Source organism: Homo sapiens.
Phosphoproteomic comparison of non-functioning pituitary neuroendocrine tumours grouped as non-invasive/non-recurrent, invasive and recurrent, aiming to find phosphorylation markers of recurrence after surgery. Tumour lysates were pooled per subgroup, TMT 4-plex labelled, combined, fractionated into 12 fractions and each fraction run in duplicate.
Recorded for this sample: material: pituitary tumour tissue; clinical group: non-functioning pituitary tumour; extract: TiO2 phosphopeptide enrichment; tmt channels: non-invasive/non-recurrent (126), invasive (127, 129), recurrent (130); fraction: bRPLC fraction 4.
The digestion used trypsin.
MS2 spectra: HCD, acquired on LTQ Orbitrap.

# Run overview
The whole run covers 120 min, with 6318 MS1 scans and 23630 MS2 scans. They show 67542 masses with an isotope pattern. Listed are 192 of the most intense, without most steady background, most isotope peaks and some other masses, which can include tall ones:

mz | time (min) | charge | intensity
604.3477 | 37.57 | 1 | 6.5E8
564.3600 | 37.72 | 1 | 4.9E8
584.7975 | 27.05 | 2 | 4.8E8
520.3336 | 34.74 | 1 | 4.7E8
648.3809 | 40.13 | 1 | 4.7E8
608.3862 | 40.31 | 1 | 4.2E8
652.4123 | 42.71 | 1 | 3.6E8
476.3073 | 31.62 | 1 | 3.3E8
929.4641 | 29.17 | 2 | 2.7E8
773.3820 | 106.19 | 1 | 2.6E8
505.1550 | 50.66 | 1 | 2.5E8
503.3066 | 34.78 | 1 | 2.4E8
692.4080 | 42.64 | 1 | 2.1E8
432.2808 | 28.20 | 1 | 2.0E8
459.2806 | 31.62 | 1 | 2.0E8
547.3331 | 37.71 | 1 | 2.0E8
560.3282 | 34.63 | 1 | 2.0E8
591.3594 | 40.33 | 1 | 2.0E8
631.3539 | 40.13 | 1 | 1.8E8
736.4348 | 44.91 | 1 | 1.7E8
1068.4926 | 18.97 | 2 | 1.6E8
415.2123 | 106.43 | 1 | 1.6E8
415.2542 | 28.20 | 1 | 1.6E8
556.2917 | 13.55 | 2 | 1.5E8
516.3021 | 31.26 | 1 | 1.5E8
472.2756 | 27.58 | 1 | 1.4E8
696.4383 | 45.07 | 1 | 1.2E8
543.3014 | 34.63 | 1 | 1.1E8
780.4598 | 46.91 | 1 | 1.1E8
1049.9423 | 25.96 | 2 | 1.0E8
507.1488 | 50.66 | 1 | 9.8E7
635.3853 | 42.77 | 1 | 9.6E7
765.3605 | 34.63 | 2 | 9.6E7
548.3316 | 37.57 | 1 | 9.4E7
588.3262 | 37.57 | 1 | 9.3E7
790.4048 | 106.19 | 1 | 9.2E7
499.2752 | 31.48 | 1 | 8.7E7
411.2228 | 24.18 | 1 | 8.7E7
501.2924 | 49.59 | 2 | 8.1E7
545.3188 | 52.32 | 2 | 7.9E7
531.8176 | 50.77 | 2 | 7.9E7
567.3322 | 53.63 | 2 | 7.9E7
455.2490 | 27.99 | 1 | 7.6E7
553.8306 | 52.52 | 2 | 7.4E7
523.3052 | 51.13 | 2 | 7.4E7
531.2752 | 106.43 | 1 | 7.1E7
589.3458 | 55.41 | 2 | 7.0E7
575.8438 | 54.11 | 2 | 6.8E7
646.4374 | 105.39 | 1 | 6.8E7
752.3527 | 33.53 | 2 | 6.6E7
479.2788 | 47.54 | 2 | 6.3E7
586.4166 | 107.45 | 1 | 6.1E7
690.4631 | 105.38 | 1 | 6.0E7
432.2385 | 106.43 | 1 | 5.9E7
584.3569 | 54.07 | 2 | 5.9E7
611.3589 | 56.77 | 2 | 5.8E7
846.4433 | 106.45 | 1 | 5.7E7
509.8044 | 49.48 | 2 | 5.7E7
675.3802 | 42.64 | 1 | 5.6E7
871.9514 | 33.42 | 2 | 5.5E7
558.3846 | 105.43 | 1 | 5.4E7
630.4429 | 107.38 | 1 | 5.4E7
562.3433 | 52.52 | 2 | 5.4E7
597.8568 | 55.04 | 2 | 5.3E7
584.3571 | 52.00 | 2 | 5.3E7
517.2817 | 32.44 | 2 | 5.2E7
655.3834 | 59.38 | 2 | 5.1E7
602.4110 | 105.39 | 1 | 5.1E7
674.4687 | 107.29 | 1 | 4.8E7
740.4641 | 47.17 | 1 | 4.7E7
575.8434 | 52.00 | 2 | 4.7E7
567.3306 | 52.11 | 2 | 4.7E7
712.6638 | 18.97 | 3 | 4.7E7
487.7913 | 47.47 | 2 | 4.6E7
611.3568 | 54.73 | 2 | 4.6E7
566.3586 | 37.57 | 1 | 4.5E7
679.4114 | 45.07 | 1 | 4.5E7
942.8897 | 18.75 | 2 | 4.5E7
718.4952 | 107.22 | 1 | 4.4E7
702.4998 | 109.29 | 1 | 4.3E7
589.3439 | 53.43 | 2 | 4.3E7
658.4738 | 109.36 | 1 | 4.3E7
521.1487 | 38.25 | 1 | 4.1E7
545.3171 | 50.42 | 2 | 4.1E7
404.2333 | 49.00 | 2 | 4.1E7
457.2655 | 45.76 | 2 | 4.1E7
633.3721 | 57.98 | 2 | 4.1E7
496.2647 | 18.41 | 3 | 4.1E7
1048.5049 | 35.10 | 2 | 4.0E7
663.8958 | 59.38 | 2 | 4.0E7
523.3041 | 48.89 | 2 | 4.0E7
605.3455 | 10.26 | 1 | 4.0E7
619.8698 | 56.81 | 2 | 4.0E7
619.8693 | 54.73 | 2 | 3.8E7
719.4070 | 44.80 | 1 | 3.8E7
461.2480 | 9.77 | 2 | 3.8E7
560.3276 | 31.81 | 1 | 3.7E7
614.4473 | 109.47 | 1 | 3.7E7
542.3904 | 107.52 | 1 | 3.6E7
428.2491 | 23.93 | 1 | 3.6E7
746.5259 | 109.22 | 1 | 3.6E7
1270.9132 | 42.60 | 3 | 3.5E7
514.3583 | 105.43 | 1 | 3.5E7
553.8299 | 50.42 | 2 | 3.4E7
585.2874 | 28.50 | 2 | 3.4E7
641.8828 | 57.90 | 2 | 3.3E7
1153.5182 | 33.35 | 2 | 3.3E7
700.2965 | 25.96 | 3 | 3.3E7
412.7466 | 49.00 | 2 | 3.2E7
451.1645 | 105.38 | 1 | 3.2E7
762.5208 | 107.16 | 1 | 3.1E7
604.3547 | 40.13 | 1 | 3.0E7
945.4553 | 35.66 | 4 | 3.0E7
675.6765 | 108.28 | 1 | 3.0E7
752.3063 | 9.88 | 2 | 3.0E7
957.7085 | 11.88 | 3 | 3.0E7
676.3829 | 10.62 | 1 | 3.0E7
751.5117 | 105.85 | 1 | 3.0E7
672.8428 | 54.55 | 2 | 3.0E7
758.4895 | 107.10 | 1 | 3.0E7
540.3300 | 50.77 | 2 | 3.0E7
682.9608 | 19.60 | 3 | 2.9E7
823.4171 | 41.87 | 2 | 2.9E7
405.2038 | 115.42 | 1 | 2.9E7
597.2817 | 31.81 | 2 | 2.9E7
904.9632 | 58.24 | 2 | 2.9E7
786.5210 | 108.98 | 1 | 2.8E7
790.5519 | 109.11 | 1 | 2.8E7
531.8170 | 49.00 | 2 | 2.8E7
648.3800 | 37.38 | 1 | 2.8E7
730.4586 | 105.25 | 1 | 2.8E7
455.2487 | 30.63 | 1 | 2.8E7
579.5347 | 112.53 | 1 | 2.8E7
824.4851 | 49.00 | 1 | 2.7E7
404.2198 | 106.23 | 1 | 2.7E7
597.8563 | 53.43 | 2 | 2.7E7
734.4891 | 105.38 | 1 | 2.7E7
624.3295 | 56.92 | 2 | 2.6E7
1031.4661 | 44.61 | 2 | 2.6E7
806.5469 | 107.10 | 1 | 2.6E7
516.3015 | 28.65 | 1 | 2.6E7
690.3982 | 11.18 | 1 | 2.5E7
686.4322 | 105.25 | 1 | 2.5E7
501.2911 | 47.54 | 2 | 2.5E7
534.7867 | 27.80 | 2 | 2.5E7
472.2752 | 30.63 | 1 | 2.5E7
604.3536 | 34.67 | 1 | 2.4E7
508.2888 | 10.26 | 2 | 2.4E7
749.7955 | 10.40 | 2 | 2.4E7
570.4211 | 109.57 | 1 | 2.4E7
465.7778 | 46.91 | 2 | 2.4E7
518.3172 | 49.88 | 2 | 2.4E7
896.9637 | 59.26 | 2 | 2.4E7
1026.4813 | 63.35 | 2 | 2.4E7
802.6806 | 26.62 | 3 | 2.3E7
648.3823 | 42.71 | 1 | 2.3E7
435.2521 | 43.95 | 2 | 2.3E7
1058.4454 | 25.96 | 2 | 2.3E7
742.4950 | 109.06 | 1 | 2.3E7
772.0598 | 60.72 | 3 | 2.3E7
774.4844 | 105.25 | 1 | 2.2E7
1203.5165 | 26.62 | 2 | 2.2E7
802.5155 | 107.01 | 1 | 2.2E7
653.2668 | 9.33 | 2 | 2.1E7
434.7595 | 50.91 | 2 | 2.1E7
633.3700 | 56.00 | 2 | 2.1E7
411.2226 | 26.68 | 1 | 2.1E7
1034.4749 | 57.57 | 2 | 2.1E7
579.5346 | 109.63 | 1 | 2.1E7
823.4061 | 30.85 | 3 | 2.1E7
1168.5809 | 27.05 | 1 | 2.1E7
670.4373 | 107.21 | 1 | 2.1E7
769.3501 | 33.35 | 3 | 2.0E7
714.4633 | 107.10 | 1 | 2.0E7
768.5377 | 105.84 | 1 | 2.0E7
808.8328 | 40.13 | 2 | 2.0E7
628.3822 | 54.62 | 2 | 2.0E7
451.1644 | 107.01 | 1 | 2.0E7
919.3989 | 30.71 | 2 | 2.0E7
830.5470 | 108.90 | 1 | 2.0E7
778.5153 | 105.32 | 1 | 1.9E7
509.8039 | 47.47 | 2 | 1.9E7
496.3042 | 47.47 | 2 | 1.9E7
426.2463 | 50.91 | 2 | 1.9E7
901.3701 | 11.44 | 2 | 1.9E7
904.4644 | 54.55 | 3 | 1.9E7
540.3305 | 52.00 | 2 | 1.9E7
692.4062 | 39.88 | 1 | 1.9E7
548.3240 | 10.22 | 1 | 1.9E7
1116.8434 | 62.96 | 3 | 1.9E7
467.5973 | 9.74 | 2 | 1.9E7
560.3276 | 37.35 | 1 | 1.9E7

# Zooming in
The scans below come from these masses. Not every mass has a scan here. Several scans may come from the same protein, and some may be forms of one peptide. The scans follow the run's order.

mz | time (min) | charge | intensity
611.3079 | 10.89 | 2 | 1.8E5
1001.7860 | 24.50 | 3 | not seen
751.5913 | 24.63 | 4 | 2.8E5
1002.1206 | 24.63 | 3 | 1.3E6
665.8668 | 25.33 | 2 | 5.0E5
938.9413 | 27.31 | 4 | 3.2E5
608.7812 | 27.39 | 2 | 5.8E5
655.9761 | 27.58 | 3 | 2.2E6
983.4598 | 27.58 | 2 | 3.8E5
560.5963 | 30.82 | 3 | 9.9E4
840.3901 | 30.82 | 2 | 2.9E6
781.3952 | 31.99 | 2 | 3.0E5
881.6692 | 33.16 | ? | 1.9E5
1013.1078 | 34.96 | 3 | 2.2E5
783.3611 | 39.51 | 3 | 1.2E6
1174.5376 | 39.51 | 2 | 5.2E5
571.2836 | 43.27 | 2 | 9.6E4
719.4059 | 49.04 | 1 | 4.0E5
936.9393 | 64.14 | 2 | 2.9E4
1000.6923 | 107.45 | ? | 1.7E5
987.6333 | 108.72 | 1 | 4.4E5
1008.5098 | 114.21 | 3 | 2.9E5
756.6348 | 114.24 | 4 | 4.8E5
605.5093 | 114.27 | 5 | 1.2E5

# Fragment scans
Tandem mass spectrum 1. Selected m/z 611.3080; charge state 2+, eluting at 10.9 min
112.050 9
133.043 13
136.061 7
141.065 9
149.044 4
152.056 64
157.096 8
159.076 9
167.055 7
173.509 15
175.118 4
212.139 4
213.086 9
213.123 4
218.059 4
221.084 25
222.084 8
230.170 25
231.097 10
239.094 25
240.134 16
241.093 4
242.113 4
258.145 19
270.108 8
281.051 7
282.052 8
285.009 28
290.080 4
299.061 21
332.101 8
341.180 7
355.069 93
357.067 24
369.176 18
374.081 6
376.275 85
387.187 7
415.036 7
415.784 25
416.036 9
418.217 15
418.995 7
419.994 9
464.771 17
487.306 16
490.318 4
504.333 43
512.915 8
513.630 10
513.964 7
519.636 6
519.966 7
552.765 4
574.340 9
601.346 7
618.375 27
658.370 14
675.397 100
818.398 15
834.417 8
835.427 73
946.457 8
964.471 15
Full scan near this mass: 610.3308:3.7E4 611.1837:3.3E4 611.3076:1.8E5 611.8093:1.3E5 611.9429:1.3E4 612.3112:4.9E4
Annotation:
376.275  y1
504.333  y2
618.375  y3
675.397  y4
835.427  y5
418.217  y5++
964.471  y6
157.096  b2
258.145  b3
387.187  b4
487.306  y2-NH3
601.346  y3-NH3
658.370  y4-NH3
818.398  y5-NH3
946.457  y6-H2O
552.765  y8-H2O++
240.134  b3-H2O
369.176  b4-H2O
141.065  int. GT-H2O
159.076  int. GT
213.086  int. TE-H2O
218.059  int. C(cam)G
231.097  int. TE
290.080  int. EC(cam)
332.101  int. C(cam)GN
133.043  immonium C(cam)
230.170  tag ion
Putative IDs:
* VGTEC(cam)GNQK(tmt) (0.99)
Protein: Filamin-A (FLNA, P21333)

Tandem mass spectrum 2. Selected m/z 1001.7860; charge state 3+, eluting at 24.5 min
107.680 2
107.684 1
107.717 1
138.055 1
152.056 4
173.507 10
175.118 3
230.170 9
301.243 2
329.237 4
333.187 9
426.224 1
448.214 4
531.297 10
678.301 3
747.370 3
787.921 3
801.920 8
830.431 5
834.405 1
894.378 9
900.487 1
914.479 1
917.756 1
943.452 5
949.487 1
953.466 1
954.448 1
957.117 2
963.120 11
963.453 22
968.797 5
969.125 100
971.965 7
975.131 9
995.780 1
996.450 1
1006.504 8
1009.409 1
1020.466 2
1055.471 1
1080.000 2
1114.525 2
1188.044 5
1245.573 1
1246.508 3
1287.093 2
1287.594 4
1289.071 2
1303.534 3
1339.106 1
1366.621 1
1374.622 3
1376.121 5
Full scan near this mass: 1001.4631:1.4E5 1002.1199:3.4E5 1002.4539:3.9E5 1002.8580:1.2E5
Annotation:
175.118  y1
333.187  y3
448.214  y4
678.301  y6
894.378  y8
1009.409  y9
329.237  b1
531.297  b3
747.370  b5
834.405  b6
963.453  b7
1020.466  b8
1245.573  b10
801.920  b11++
830.431  b12++
914.479  b14++
1246.508  y12-H3PO4
1303.534  y13-H3PO4
943.452  y16-H3PO4++
971.965  y17-H3PO4++
1080.000  y19-H3PO4++
1188.044  y21-H3PO4++
1289.071  y23-H3PO4++
1006.504  b16-H3PO4++
1287.093  b21-H3PO4++
301.243  a1
969.125  precursor-H3PO4+++
995.780  precursor-H2O+++
230.170  tag ion
1287.594  b21-H3PO4++ M+1
Putative IDs:
* (tmt)-VSDSESEGPQK(tmt)GPAS(ph)DSETEDASR (0.99)
Protein: Protein IWS1 homolog (IWS1, Q96ST2)

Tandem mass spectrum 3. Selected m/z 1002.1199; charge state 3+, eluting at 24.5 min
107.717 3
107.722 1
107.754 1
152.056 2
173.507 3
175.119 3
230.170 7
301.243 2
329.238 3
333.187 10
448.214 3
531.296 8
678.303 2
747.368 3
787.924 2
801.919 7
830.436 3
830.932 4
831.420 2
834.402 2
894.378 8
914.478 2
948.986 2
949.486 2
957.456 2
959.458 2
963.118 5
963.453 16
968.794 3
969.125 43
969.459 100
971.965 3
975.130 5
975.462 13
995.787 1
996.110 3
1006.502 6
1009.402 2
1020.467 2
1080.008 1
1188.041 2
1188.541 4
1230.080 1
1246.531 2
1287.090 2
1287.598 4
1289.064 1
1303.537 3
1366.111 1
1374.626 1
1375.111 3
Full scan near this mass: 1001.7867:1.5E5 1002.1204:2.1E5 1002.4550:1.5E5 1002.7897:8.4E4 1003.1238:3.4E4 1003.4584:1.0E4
Annotation:
175.119  y1
333.187  y3
448.214  y4
678.303  y6
894.378  y8
1009.402  y9
329.238  b1
531.296  b3
747.368  b5
834.402  b6
963.453  b7
1020.467  b8
801.919  b11++
830.436  b12++
914.478  b14++
1303.537  y13-H3PO4
971.965  y17-H3PO4++
1080.008  y19-H3PO4++
1188.041  y21-H3PO4++
1289.064  y23-H3PO4++
948.986  b15-H3PO4++
1006.502  b16-H3PO4++
1287.090  b21-H3PO4++
301.243  a1
969.125  precursor-H3PO4+++
995.787  precursor-H2O+++
996.110  precursor-NH3+++
230.170  tag ion
830.932  b12++ M+1
949.486  b15-H3PO4++ M+1
969.459  precursor-H3PO4+++ M+1
1188.541  y21-H3PO4++ M+1
1287.598  b21-H3PO4++ M+1
Putative IDs:
* (tmt)-VSDSESEGPQK(tmt)GPAS(ph)DSETEDASR picked at isotope +1 (0.99)
Protein: Protein IWS1 homolog (IWS1, Q96ST2)

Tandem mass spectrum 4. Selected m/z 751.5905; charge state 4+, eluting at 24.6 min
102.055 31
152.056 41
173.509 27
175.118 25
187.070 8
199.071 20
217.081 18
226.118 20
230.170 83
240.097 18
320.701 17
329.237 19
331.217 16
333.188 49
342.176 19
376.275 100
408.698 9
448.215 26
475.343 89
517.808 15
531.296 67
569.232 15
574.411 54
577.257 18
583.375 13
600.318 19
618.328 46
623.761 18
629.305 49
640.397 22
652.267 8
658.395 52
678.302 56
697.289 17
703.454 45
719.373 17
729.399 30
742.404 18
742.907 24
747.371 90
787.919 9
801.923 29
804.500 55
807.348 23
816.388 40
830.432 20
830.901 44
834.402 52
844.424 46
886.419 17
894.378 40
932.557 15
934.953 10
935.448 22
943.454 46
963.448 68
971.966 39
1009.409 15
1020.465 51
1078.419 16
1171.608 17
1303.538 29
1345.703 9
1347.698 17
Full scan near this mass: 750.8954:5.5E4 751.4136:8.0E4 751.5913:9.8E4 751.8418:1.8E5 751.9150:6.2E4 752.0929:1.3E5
Same neutral mass as scan 2, in a different charge state and at about the same time. Shared peaks include scan 2's b11++, b12++, y1, y3, y4, y6, y8 and y9.
Annotation:
175.118  y1
333.188  y3
448.215  y4
577.257  y5
678.302  y6
807.348  y7
894.378  y8
1009.409  y9
329.237  b1
531.296  b3
618.328  b4
747.371  b5
834.402  b6
963.448  b7
1020.465  b8
801.923  b11++
830.432  b12++
1078.419  y10-H3PO4
623.761  y12-H3PO4++
1303.538  y13-H3PO4
652.267  y13-H3PO4++
830.901  y14-H3PO4++
943.454  y16-H3PO4++
971.966  y17-H3PO4++
600.318  b4-H2O
816.388  b6-H2O
719.373  a5
935.448  a7
187.070  int. EG
199.071  int. SE-H2O
217.081  int. SE
226.118  int. PQ
583.375  int. PQK(tmt)
640.397  int. GPQK(tmt)
102.055  immonium E
230.170  tag ion
Putative IDs:
* (tmt)-VSDSESEGPQK(tmt)GPAS(ph)DSETEDASR (0.99)
Protein: Protein IWS1 homolog (IWS1, Q96ST2)

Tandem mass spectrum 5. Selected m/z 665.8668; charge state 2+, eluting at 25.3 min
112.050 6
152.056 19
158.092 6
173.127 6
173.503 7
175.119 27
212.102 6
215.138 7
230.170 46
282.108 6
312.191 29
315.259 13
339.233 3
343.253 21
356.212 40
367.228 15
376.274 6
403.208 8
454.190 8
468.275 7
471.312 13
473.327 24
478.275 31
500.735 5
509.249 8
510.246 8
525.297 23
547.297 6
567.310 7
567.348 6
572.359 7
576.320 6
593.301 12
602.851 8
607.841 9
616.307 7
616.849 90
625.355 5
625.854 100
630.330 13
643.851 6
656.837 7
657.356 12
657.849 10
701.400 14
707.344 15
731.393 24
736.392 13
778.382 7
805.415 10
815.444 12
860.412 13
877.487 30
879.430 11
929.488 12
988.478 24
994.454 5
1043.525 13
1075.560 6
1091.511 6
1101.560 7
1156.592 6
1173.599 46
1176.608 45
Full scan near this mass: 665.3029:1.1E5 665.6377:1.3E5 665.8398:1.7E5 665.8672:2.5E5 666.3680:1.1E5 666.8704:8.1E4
Annotation:
175.119  y1
630.330  y5
860.412  y7
988.478  y8
343.253  b1
471.312  b2
572.359  b3
701.400  b4
815.444  b5
929.488  b6
1043.525  b7
158.092  y1-NH3
315.259  a1
657.356  precursor-NH3++
230.170  tag ion
Putative IDs:
* (tmt)-LQTENNNLR (0.99)
Protein: Kinesin-like protein KIF21A (KIF21A, Q7Z4S6)

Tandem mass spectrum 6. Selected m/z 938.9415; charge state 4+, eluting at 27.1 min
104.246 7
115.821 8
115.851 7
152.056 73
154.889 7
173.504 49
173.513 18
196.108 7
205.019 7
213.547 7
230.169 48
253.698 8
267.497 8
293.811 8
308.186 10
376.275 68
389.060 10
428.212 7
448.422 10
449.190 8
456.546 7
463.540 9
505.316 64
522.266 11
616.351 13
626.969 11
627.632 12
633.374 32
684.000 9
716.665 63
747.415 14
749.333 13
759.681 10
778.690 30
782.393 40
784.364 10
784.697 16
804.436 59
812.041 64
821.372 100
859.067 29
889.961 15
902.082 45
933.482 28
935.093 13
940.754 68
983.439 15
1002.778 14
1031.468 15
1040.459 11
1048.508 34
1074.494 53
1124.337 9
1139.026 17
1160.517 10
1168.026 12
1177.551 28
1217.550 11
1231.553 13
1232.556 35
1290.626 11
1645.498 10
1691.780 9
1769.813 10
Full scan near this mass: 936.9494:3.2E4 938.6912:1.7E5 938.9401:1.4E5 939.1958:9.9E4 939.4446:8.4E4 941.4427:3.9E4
Annotation:
376.275  y1
505.316  y2
633.374  y3
747.415  y4
804.436  y5
933.482  y6
1048.508  y7
1177.551  y8
1290.626  y9
749.333  b4
782.393  b9++
626.969  b12+++
1074.494  b15++
716.665  b15+++
1139.026  b16++
759.681  b16+++
778.690  b17+++
1231.553  b18++
821.372  b18+++
859.067  b19+++
902.082  b20+++
983.439  b22+++
1040.459  b24+++
616.351  y3-NH3
308.186  y3-H2O++
1160.517  y8-NH3
428.212  int. EGQL
230.169  tag ion
Putative IDs:
* (tmt)-TEC(cam)EGK(tmt)REDEGEPGDEGQLEDEGNQEK(tmt) picked at isotope +1 (0.99)
Protein: Transcription elongation factor A protein-like 5 (TCEAL5, Q5H9L2)

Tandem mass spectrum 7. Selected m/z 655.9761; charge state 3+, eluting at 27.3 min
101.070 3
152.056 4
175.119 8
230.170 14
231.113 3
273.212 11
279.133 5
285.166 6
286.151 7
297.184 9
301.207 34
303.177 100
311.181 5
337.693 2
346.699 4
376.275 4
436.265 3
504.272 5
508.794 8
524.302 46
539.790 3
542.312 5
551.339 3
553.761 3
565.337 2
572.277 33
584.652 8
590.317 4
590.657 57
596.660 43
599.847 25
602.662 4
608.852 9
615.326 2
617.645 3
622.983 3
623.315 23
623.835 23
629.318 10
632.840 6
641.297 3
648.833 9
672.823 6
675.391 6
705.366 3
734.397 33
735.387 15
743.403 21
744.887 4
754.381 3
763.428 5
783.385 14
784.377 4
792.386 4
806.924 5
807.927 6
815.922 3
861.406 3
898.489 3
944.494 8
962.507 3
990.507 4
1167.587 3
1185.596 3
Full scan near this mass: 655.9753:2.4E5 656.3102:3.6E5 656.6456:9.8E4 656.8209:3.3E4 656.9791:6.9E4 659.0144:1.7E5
Annotation:
175.119  y1
303.177  y2
572.277  y5
672.823  y12++
301.207  b1
861.406  b7
285.166  y2-H2O
286.151  y2-NH3
641.297  y6-H3PO4
754.381  y7-H3PO4
504.272  y9-H3PO4++
539.790  y10-H3PO4++
623.835  y12-H3PO4++
784.377  y15-H3PO4++
524.302  b4-H3PO4
763.428  b7-H3PO4
508.794  b9-H3PO4++
565.337  b10-H3PO4++
648.833  b11-H3PO4++
783.385  b14-H3PO4++
273.212  a1
623.315  precursor-H3PO4+++
101.070  immonium Q
230.170  tag ion
Putative IDs:
* (tmt)-APGS(ph)PAAPRIS(ph)PGDQR (0.99)
Protein: Neural proliferation differentiation and control protein 1 (NPDC1, Q9NQX5)

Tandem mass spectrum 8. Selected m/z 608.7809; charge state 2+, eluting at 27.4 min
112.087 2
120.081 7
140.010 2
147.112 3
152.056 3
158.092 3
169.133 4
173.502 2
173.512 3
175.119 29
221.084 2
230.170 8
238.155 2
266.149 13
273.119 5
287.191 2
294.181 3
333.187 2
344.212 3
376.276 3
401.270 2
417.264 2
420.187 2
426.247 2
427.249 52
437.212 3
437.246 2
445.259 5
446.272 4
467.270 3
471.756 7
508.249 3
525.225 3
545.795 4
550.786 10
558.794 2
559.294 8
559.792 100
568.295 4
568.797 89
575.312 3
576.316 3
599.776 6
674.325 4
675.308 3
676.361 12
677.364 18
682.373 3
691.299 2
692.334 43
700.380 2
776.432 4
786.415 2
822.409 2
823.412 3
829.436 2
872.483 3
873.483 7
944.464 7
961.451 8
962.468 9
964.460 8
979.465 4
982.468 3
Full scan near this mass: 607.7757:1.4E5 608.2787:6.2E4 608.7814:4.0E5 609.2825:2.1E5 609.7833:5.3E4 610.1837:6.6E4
Annotation:
175.119  y1
437.212  y3
508.249  y4
692.334  y6
287.191  b1
344.212  b2
525.225  b3
158.092  y1-NH3
273.119  y2-NH3
420.187  y3-NH3
674.325  y6-H2O
675.308  y6-NH3
427.249  b3-H3PO4
691.299  b5-H2O
682.373  b6-H3PO4
829.436  b7-H3PO4
944.464  b8-H3PO4
559.792  precursor-H3PO4++
599.776  precursor-H2O++
112.087  immonium R-NH3
120.081  immonium F
230.170  tag ion
Putative IDs:
* (tmt)-GGT(ph)PSAFDR (0.99)
Protein: ATP-dependent 6-phosphofructokinase, liver type (PFKL, P17858) (or a close relative)

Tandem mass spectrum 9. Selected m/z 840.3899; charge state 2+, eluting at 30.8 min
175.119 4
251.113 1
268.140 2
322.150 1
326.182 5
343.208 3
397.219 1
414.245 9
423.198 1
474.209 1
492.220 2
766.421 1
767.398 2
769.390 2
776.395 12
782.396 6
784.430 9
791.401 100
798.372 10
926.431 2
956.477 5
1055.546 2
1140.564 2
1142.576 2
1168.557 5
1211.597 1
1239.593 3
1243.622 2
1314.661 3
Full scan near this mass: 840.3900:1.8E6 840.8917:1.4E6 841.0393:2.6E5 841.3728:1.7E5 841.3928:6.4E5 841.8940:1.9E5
Annotation:
175.119  y1
343.208  y3
414.245  y4
784.430  y7
956.477  y9
1055.546  y10
1142.576  y11
1243.622  y12
1314.661  y13
326.182  y3-NH3
397.219  y4-NH3
766.421  y7-H2O
767.398  y7-NH3
268.140  b2-H3PO4
798.372  b8-H3PO4
926.431  b9-H3PO4
1168.557  b11-H3PO4
1239.593  b12-H3PO4
791.401  precursor-H3PO4++
Putative IDs:
* (ac)-S(ph)RATSVGDQLEAPAR (0.99)
Protein: Phospholipid-transporting ATPase IB (ATP8A2, Q9NTI2)

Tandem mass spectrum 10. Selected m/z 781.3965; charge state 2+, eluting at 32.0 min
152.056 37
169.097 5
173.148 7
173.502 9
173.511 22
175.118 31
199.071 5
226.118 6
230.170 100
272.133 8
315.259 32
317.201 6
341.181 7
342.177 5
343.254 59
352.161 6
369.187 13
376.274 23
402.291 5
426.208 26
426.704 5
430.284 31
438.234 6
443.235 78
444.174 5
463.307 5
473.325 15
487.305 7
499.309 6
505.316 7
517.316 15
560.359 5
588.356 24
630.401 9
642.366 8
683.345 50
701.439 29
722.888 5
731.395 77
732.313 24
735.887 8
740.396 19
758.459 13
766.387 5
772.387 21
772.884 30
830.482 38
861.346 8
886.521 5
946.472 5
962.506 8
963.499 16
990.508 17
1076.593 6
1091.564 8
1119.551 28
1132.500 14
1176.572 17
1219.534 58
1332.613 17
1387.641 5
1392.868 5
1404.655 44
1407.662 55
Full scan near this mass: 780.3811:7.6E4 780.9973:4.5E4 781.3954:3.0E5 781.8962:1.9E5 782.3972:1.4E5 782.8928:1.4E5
Annotation:
175.118  y1
443.235  y4
732.313  y6
861.346  y7
1132.500  y10
1219.534  y11
343.254  b1
430.284  b2
487.305  b3
588.356  b4
701.439  b5
830.482  b6
990.508  b7
1119.551  b8
1176.572  b9
272.133  y2-NH3
369.187  y3-NH3
426.208  y4-NH3
315.259  a1
402.291  a2
560.359  a4
772.387  precursor-H2O++
772.884  precursor-NH3++
230.170  tag ion
Putative IDs:
* (tmt)-LSGTIEC(cam)EGPNR (0.99)
Protein: Phospholipid-transporting ATPase IB (ATP8A2, Q9NTI2)

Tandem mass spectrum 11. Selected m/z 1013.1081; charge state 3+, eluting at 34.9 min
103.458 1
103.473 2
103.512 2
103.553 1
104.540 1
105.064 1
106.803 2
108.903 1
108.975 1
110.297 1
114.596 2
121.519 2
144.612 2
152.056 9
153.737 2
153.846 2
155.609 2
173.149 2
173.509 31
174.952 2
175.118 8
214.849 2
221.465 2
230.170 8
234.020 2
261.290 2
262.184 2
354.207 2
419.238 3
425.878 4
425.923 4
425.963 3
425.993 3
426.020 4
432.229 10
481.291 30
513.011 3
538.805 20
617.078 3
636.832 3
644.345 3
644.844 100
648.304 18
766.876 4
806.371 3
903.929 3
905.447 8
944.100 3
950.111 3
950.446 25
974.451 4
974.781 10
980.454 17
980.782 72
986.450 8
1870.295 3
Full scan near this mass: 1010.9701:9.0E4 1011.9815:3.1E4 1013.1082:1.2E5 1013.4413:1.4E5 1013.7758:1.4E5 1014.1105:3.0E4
Annotation:
175.118  y1
419.238  y3
481.291  y6++
538.805  y7++
644.844  y9++
766.876  y11++
432.229  b2
648.304  b4
806.371  b6
905.447  b7
980.454  precursor-H3PO4+++
230.170  tag ion
Putative IDs:
* (tmt)-SDTDTGVC(cam)S(ph)GTDEDPDDK(tmt)NAPFR (0.65)
* (tmt)-SDTDTGVC(cam)SGT(ph)DEDPDDK(tmt)NAPFR (0.25)
The peaks do not settle the modification site.
Protein: WD repeat-containing protein 44 (WDR44, Q5JSH3)

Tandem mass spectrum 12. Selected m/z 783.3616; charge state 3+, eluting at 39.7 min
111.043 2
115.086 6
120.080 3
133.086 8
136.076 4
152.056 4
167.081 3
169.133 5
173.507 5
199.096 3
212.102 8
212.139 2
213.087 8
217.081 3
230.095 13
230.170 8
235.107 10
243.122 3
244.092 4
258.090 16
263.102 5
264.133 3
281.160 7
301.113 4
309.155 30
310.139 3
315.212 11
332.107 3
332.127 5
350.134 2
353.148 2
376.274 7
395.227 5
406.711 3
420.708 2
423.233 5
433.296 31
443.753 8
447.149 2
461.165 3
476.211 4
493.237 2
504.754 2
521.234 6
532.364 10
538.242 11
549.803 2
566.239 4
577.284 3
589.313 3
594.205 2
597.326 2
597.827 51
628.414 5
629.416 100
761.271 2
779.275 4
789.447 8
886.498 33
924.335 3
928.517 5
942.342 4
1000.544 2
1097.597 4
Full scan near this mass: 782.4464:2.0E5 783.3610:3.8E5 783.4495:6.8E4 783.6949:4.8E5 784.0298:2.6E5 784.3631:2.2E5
Annotation:
376.274  y1
433.296  y2
532.364  y3
629.416  y4
315.212  y4++
789.447  y5
395.227  y5++
886.498  y6
443.753  y6++
1000.544  y7
1097.597  y8
597.827  y9++
263.102  b2
350.134  b3
594.205  b5
779.275  b7
942.342  b8
589.313  y9-NH3++
332.127  b3-H2O
461.165  b4-H2O
761.271  b7-H2O
924.335  b8-H2O
235.107  a2
212.102  int. PN
213.087  int. PD
217.081  int. SE
230.095  int. PC(cam)-CO
244.092  int. DQ
258.090  int. PC(cam)
301.113  int. DQG
309.155  int. PPN
310.139  int. PDP
332.107  int. SED
521.234  int. PDPPN
566.239  int. PPNPC(cam)
120.080  immonium F
136.076  immonium Y
230.170  tag ion
Putative IDs:
* DFSEDQGYPDPPNPC(cam)PVGK(tmt) (0.99)
Protein: Neuroendocrine protein 7B2 (SCG5, P05408)

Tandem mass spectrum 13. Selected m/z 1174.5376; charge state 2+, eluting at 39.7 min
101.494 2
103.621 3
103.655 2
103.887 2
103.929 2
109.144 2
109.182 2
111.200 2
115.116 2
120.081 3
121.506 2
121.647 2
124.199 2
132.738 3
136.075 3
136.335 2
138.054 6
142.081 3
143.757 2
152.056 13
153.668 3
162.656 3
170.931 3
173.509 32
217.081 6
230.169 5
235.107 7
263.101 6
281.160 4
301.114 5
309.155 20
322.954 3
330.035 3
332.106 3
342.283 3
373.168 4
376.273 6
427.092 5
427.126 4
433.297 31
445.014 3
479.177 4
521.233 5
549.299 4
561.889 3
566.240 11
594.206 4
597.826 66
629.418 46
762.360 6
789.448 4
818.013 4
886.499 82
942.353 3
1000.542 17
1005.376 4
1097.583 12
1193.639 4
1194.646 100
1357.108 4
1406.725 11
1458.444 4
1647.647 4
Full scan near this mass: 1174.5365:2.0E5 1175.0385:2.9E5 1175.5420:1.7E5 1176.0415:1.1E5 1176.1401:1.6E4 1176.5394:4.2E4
The same neutral mass as scan 12, in a different charge state and at about the same time. Shared peaks include that scan's y1, y2, y4, y5, y6, y7, y8 and y9++.
Annotation:
376.273  y1
433.297  y2
629.418  y4
789.448  y5
886.499  y6
1000.542  y7
1097.583  y8
1194.646  y9
597.826  y9++
1406.725  y11
263.101  b2
479.177  b4
594.206  b5
942.353  b8
235.107  a2
217.081  int. SE
301.114  int. DQG
309.155  int. PPN
332.106  int. SED
521.233  int. PDPPN
566.240  int. PPNPC(cam)
120.081  immonium F
136.075  immonium Y
230.169  tag ion
Putative IDs:
* DFSEDQGYPDPPNPC(cam)PVGK(tmt) (0.99)
Protein: Neuroendocrine protein 7B2 (SCG5, P05408)

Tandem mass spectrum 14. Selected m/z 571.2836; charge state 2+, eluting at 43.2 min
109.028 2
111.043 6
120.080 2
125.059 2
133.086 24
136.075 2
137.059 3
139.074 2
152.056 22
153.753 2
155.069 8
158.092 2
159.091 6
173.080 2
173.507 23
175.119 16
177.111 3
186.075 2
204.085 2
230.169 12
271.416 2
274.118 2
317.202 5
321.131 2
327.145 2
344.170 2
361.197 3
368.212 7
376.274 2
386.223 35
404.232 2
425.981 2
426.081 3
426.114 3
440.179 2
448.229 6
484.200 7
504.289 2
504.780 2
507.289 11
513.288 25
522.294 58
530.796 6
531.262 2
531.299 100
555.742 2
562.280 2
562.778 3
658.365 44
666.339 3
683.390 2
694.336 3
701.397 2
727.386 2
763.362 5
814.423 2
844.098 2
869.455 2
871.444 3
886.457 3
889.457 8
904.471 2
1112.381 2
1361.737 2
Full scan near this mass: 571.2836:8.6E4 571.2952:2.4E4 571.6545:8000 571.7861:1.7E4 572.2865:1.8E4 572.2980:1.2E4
Annotation:
175.119  y1
361.197  y2
448.229  y3
658.365  y5
317.202  b1
484.200  b2
694.336  b4
158.092  y1-NH3
344.170  y2-NH3
727.386  y6-H3PO4
386.223  b2-H3PO4
683.390  b5-H3PO4
763.362  b5-H2O
666.339  a4
522.294  precursor-H3PO4++
562.280  precursor-H2O++
159.091  immonium W
230.169  tag ion
Putative IDs:
* (tmt)-SS(ph)PLSWR (0.98)
Protein: Neuron navigator 1 (NAV1, Q8NEY1)

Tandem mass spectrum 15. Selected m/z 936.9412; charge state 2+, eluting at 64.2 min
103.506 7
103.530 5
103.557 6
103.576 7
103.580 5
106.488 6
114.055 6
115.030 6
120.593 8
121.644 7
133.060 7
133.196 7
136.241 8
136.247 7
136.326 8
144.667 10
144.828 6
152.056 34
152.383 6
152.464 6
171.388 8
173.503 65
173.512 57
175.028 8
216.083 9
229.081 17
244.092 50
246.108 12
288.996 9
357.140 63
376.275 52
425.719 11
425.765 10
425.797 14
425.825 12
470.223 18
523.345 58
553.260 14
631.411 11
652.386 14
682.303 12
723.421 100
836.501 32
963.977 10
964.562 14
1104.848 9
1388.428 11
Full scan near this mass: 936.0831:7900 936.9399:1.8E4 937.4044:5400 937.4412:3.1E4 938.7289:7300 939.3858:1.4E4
Annotation:
376.275  y1
523.345  y2
652.386  y3
723.421  y4
836.501  y5
964.562  y6
114.055  b1
229.081  b2
357.140  b3
470.223  b4
553.260  b5-H3PO4
682.303  b6-H3PO4
244.092  int. DQ
Putative IDs:
* (ac)-ADQLT(ph)EEQIAEFK(tmt) (0.99)
Protein: Calmodulin-1 (CALM1, P0DP23)

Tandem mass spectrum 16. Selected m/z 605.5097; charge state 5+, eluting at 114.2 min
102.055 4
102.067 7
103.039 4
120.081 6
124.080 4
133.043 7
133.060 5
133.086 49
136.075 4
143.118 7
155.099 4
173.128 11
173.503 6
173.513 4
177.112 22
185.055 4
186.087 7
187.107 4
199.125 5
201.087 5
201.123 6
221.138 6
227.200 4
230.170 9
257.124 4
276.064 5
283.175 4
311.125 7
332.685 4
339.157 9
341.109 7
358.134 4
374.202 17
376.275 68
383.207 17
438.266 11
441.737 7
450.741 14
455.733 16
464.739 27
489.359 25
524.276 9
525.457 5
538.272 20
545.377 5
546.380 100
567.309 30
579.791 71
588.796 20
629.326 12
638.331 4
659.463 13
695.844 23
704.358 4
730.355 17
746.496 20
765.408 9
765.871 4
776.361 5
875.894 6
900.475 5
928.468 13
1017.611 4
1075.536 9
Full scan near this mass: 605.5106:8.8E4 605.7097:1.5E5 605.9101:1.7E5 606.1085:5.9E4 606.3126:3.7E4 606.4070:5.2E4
Annotation:
376.275  y1
489.359  y2
546.380  y3
659.463  y4
746.496  y5
1017.611  y8
438.266  b2
567.309  b3
332.685  b4++
765.408  b5
383.207  b5++
928.468  b6
464.739  b6++
1075.536  b7
538.272  b7++
588.796  b8++
638.331  b9++
695.844  b10++
875.894  b13++
374.202  b5-H2O++
455.733  b6-H2O++
579.791  b8-H2O++
629.326  b9-H2O++
900.475  a6
173.128  int. TV-CO
186.087  int. GQ
187.107  int. VS
201.087  int. AE
201.123  int. TV
257.124  int. AGQ
276.064  int. DC(cam)
358.134  int. GQGD
102.055  immonium E
120.081  immonium F
133.043  immonium C(cam)
136.075  immonium Y
230.170  tag ion
Putative IDs:
* (tmt)-AHEPTYFTVDC(cam)AEAGQGDVSIGIK(tmt) (0.99)
Protein: Filamin-A (FLNA, P21333)

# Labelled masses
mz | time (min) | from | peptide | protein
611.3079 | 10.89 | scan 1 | VGTEC(cam)GNQK(tmt) | FLNA
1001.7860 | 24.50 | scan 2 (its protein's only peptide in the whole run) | (tmt)-VSDSESEGPQK(tmt)GPAS(ph)DSETEDASR | IWS1 (rests on one peptide)
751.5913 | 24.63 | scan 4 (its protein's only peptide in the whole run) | (tmt)-VSDSESEGPQK(tmt)GPAS(ph)DSETEDASR | IWS1 (rests on one peptide)
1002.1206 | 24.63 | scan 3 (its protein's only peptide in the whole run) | (tmt)-VSDSESEGPQK(tmt)GPAS(ph)DSETEDASR picked at isotope +1 | IWS1 (rests on one peptide)
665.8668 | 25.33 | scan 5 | (tmt)-LQTENNNLR | KIF21A
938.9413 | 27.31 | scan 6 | (tmt)-TEC(cam)EGK(tmt)REDEGEPGDEGQLEDEGNQEK(tmt) picked at isotope +1 | TCEAL5
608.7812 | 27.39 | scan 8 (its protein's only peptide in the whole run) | (tmt)-GGT(ph)PSAFDR | PFKL (or a close relative) (rests on one peptide)
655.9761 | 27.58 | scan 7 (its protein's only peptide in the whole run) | (tmt)-APGS(ph)PAAPRIS(ph)PGDQR | NPDC1 (rests on one peptide)
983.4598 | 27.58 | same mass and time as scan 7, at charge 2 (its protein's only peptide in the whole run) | (tmt)-APGS(ph)PAAPRIS(ph)PGDQR | NPDC1 (rests on one peptide)
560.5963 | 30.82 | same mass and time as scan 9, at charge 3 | (ac)-S(ph)RATSVGDQLEAPAR | ATP8A2
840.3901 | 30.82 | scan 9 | (ac)-S(ph)RATSVGDQLEAPAR | ATP8A2
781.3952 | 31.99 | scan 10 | (tmt)-LSGTIEC(cam)EGPNR | ATP8A2
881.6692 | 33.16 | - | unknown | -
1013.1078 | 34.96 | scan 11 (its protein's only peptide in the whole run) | (tmt)-SDTDTGVC(cam)S(ph)GTDEDPDDK(tmt)NAPFR (site uncertain) | WDR44 (rests on one peptide)
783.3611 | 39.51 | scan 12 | DFSEDQGYPDPPNPC(cam)PVGK(tmt) | SCG5
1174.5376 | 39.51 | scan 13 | DFSEDQGYPDPPNPC(cam)PVGK(tmt) | SCG5
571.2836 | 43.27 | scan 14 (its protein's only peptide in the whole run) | (tmt)-SS(ph)PLSWR | NAV1 (rests on one peptide)
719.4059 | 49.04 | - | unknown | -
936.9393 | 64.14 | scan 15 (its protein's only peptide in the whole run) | (ac)-ADQLT(ph)EEQIAEFK(tmt) | CALM1 (rests on one peptide)
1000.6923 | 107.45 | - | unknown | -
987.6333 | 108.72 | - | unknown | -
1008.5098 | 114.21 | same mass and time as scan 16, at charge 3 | (tmt)-AHEPTYFTVDC(cam)AEAGQGDVSIGIK(tmt) | FLNA
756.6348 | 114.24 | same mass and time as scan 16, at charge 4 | (tmt)-AHEPTYFTVDC(cam)AEAGQGDVSIGIK(tmt) | FLNA
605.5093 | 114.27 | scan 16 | (tmt)-AHEPTYFTVDC(cam)AEAGQGDVSIGIK(tmt) | FLNA

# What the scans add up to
- Scans 1 and 16: 2 peptides of Filamin-A (FLNA, P21333). These scans cover residues 570-578 and 786-809 of its 2647 residues.
- Scans 9 and 10: 2 peptides of Phospholipid-transporting ATPase IB (ATP8A2, Q9NTI2). These scans cover residues 42-56 and 234-245 of its 1188 residues.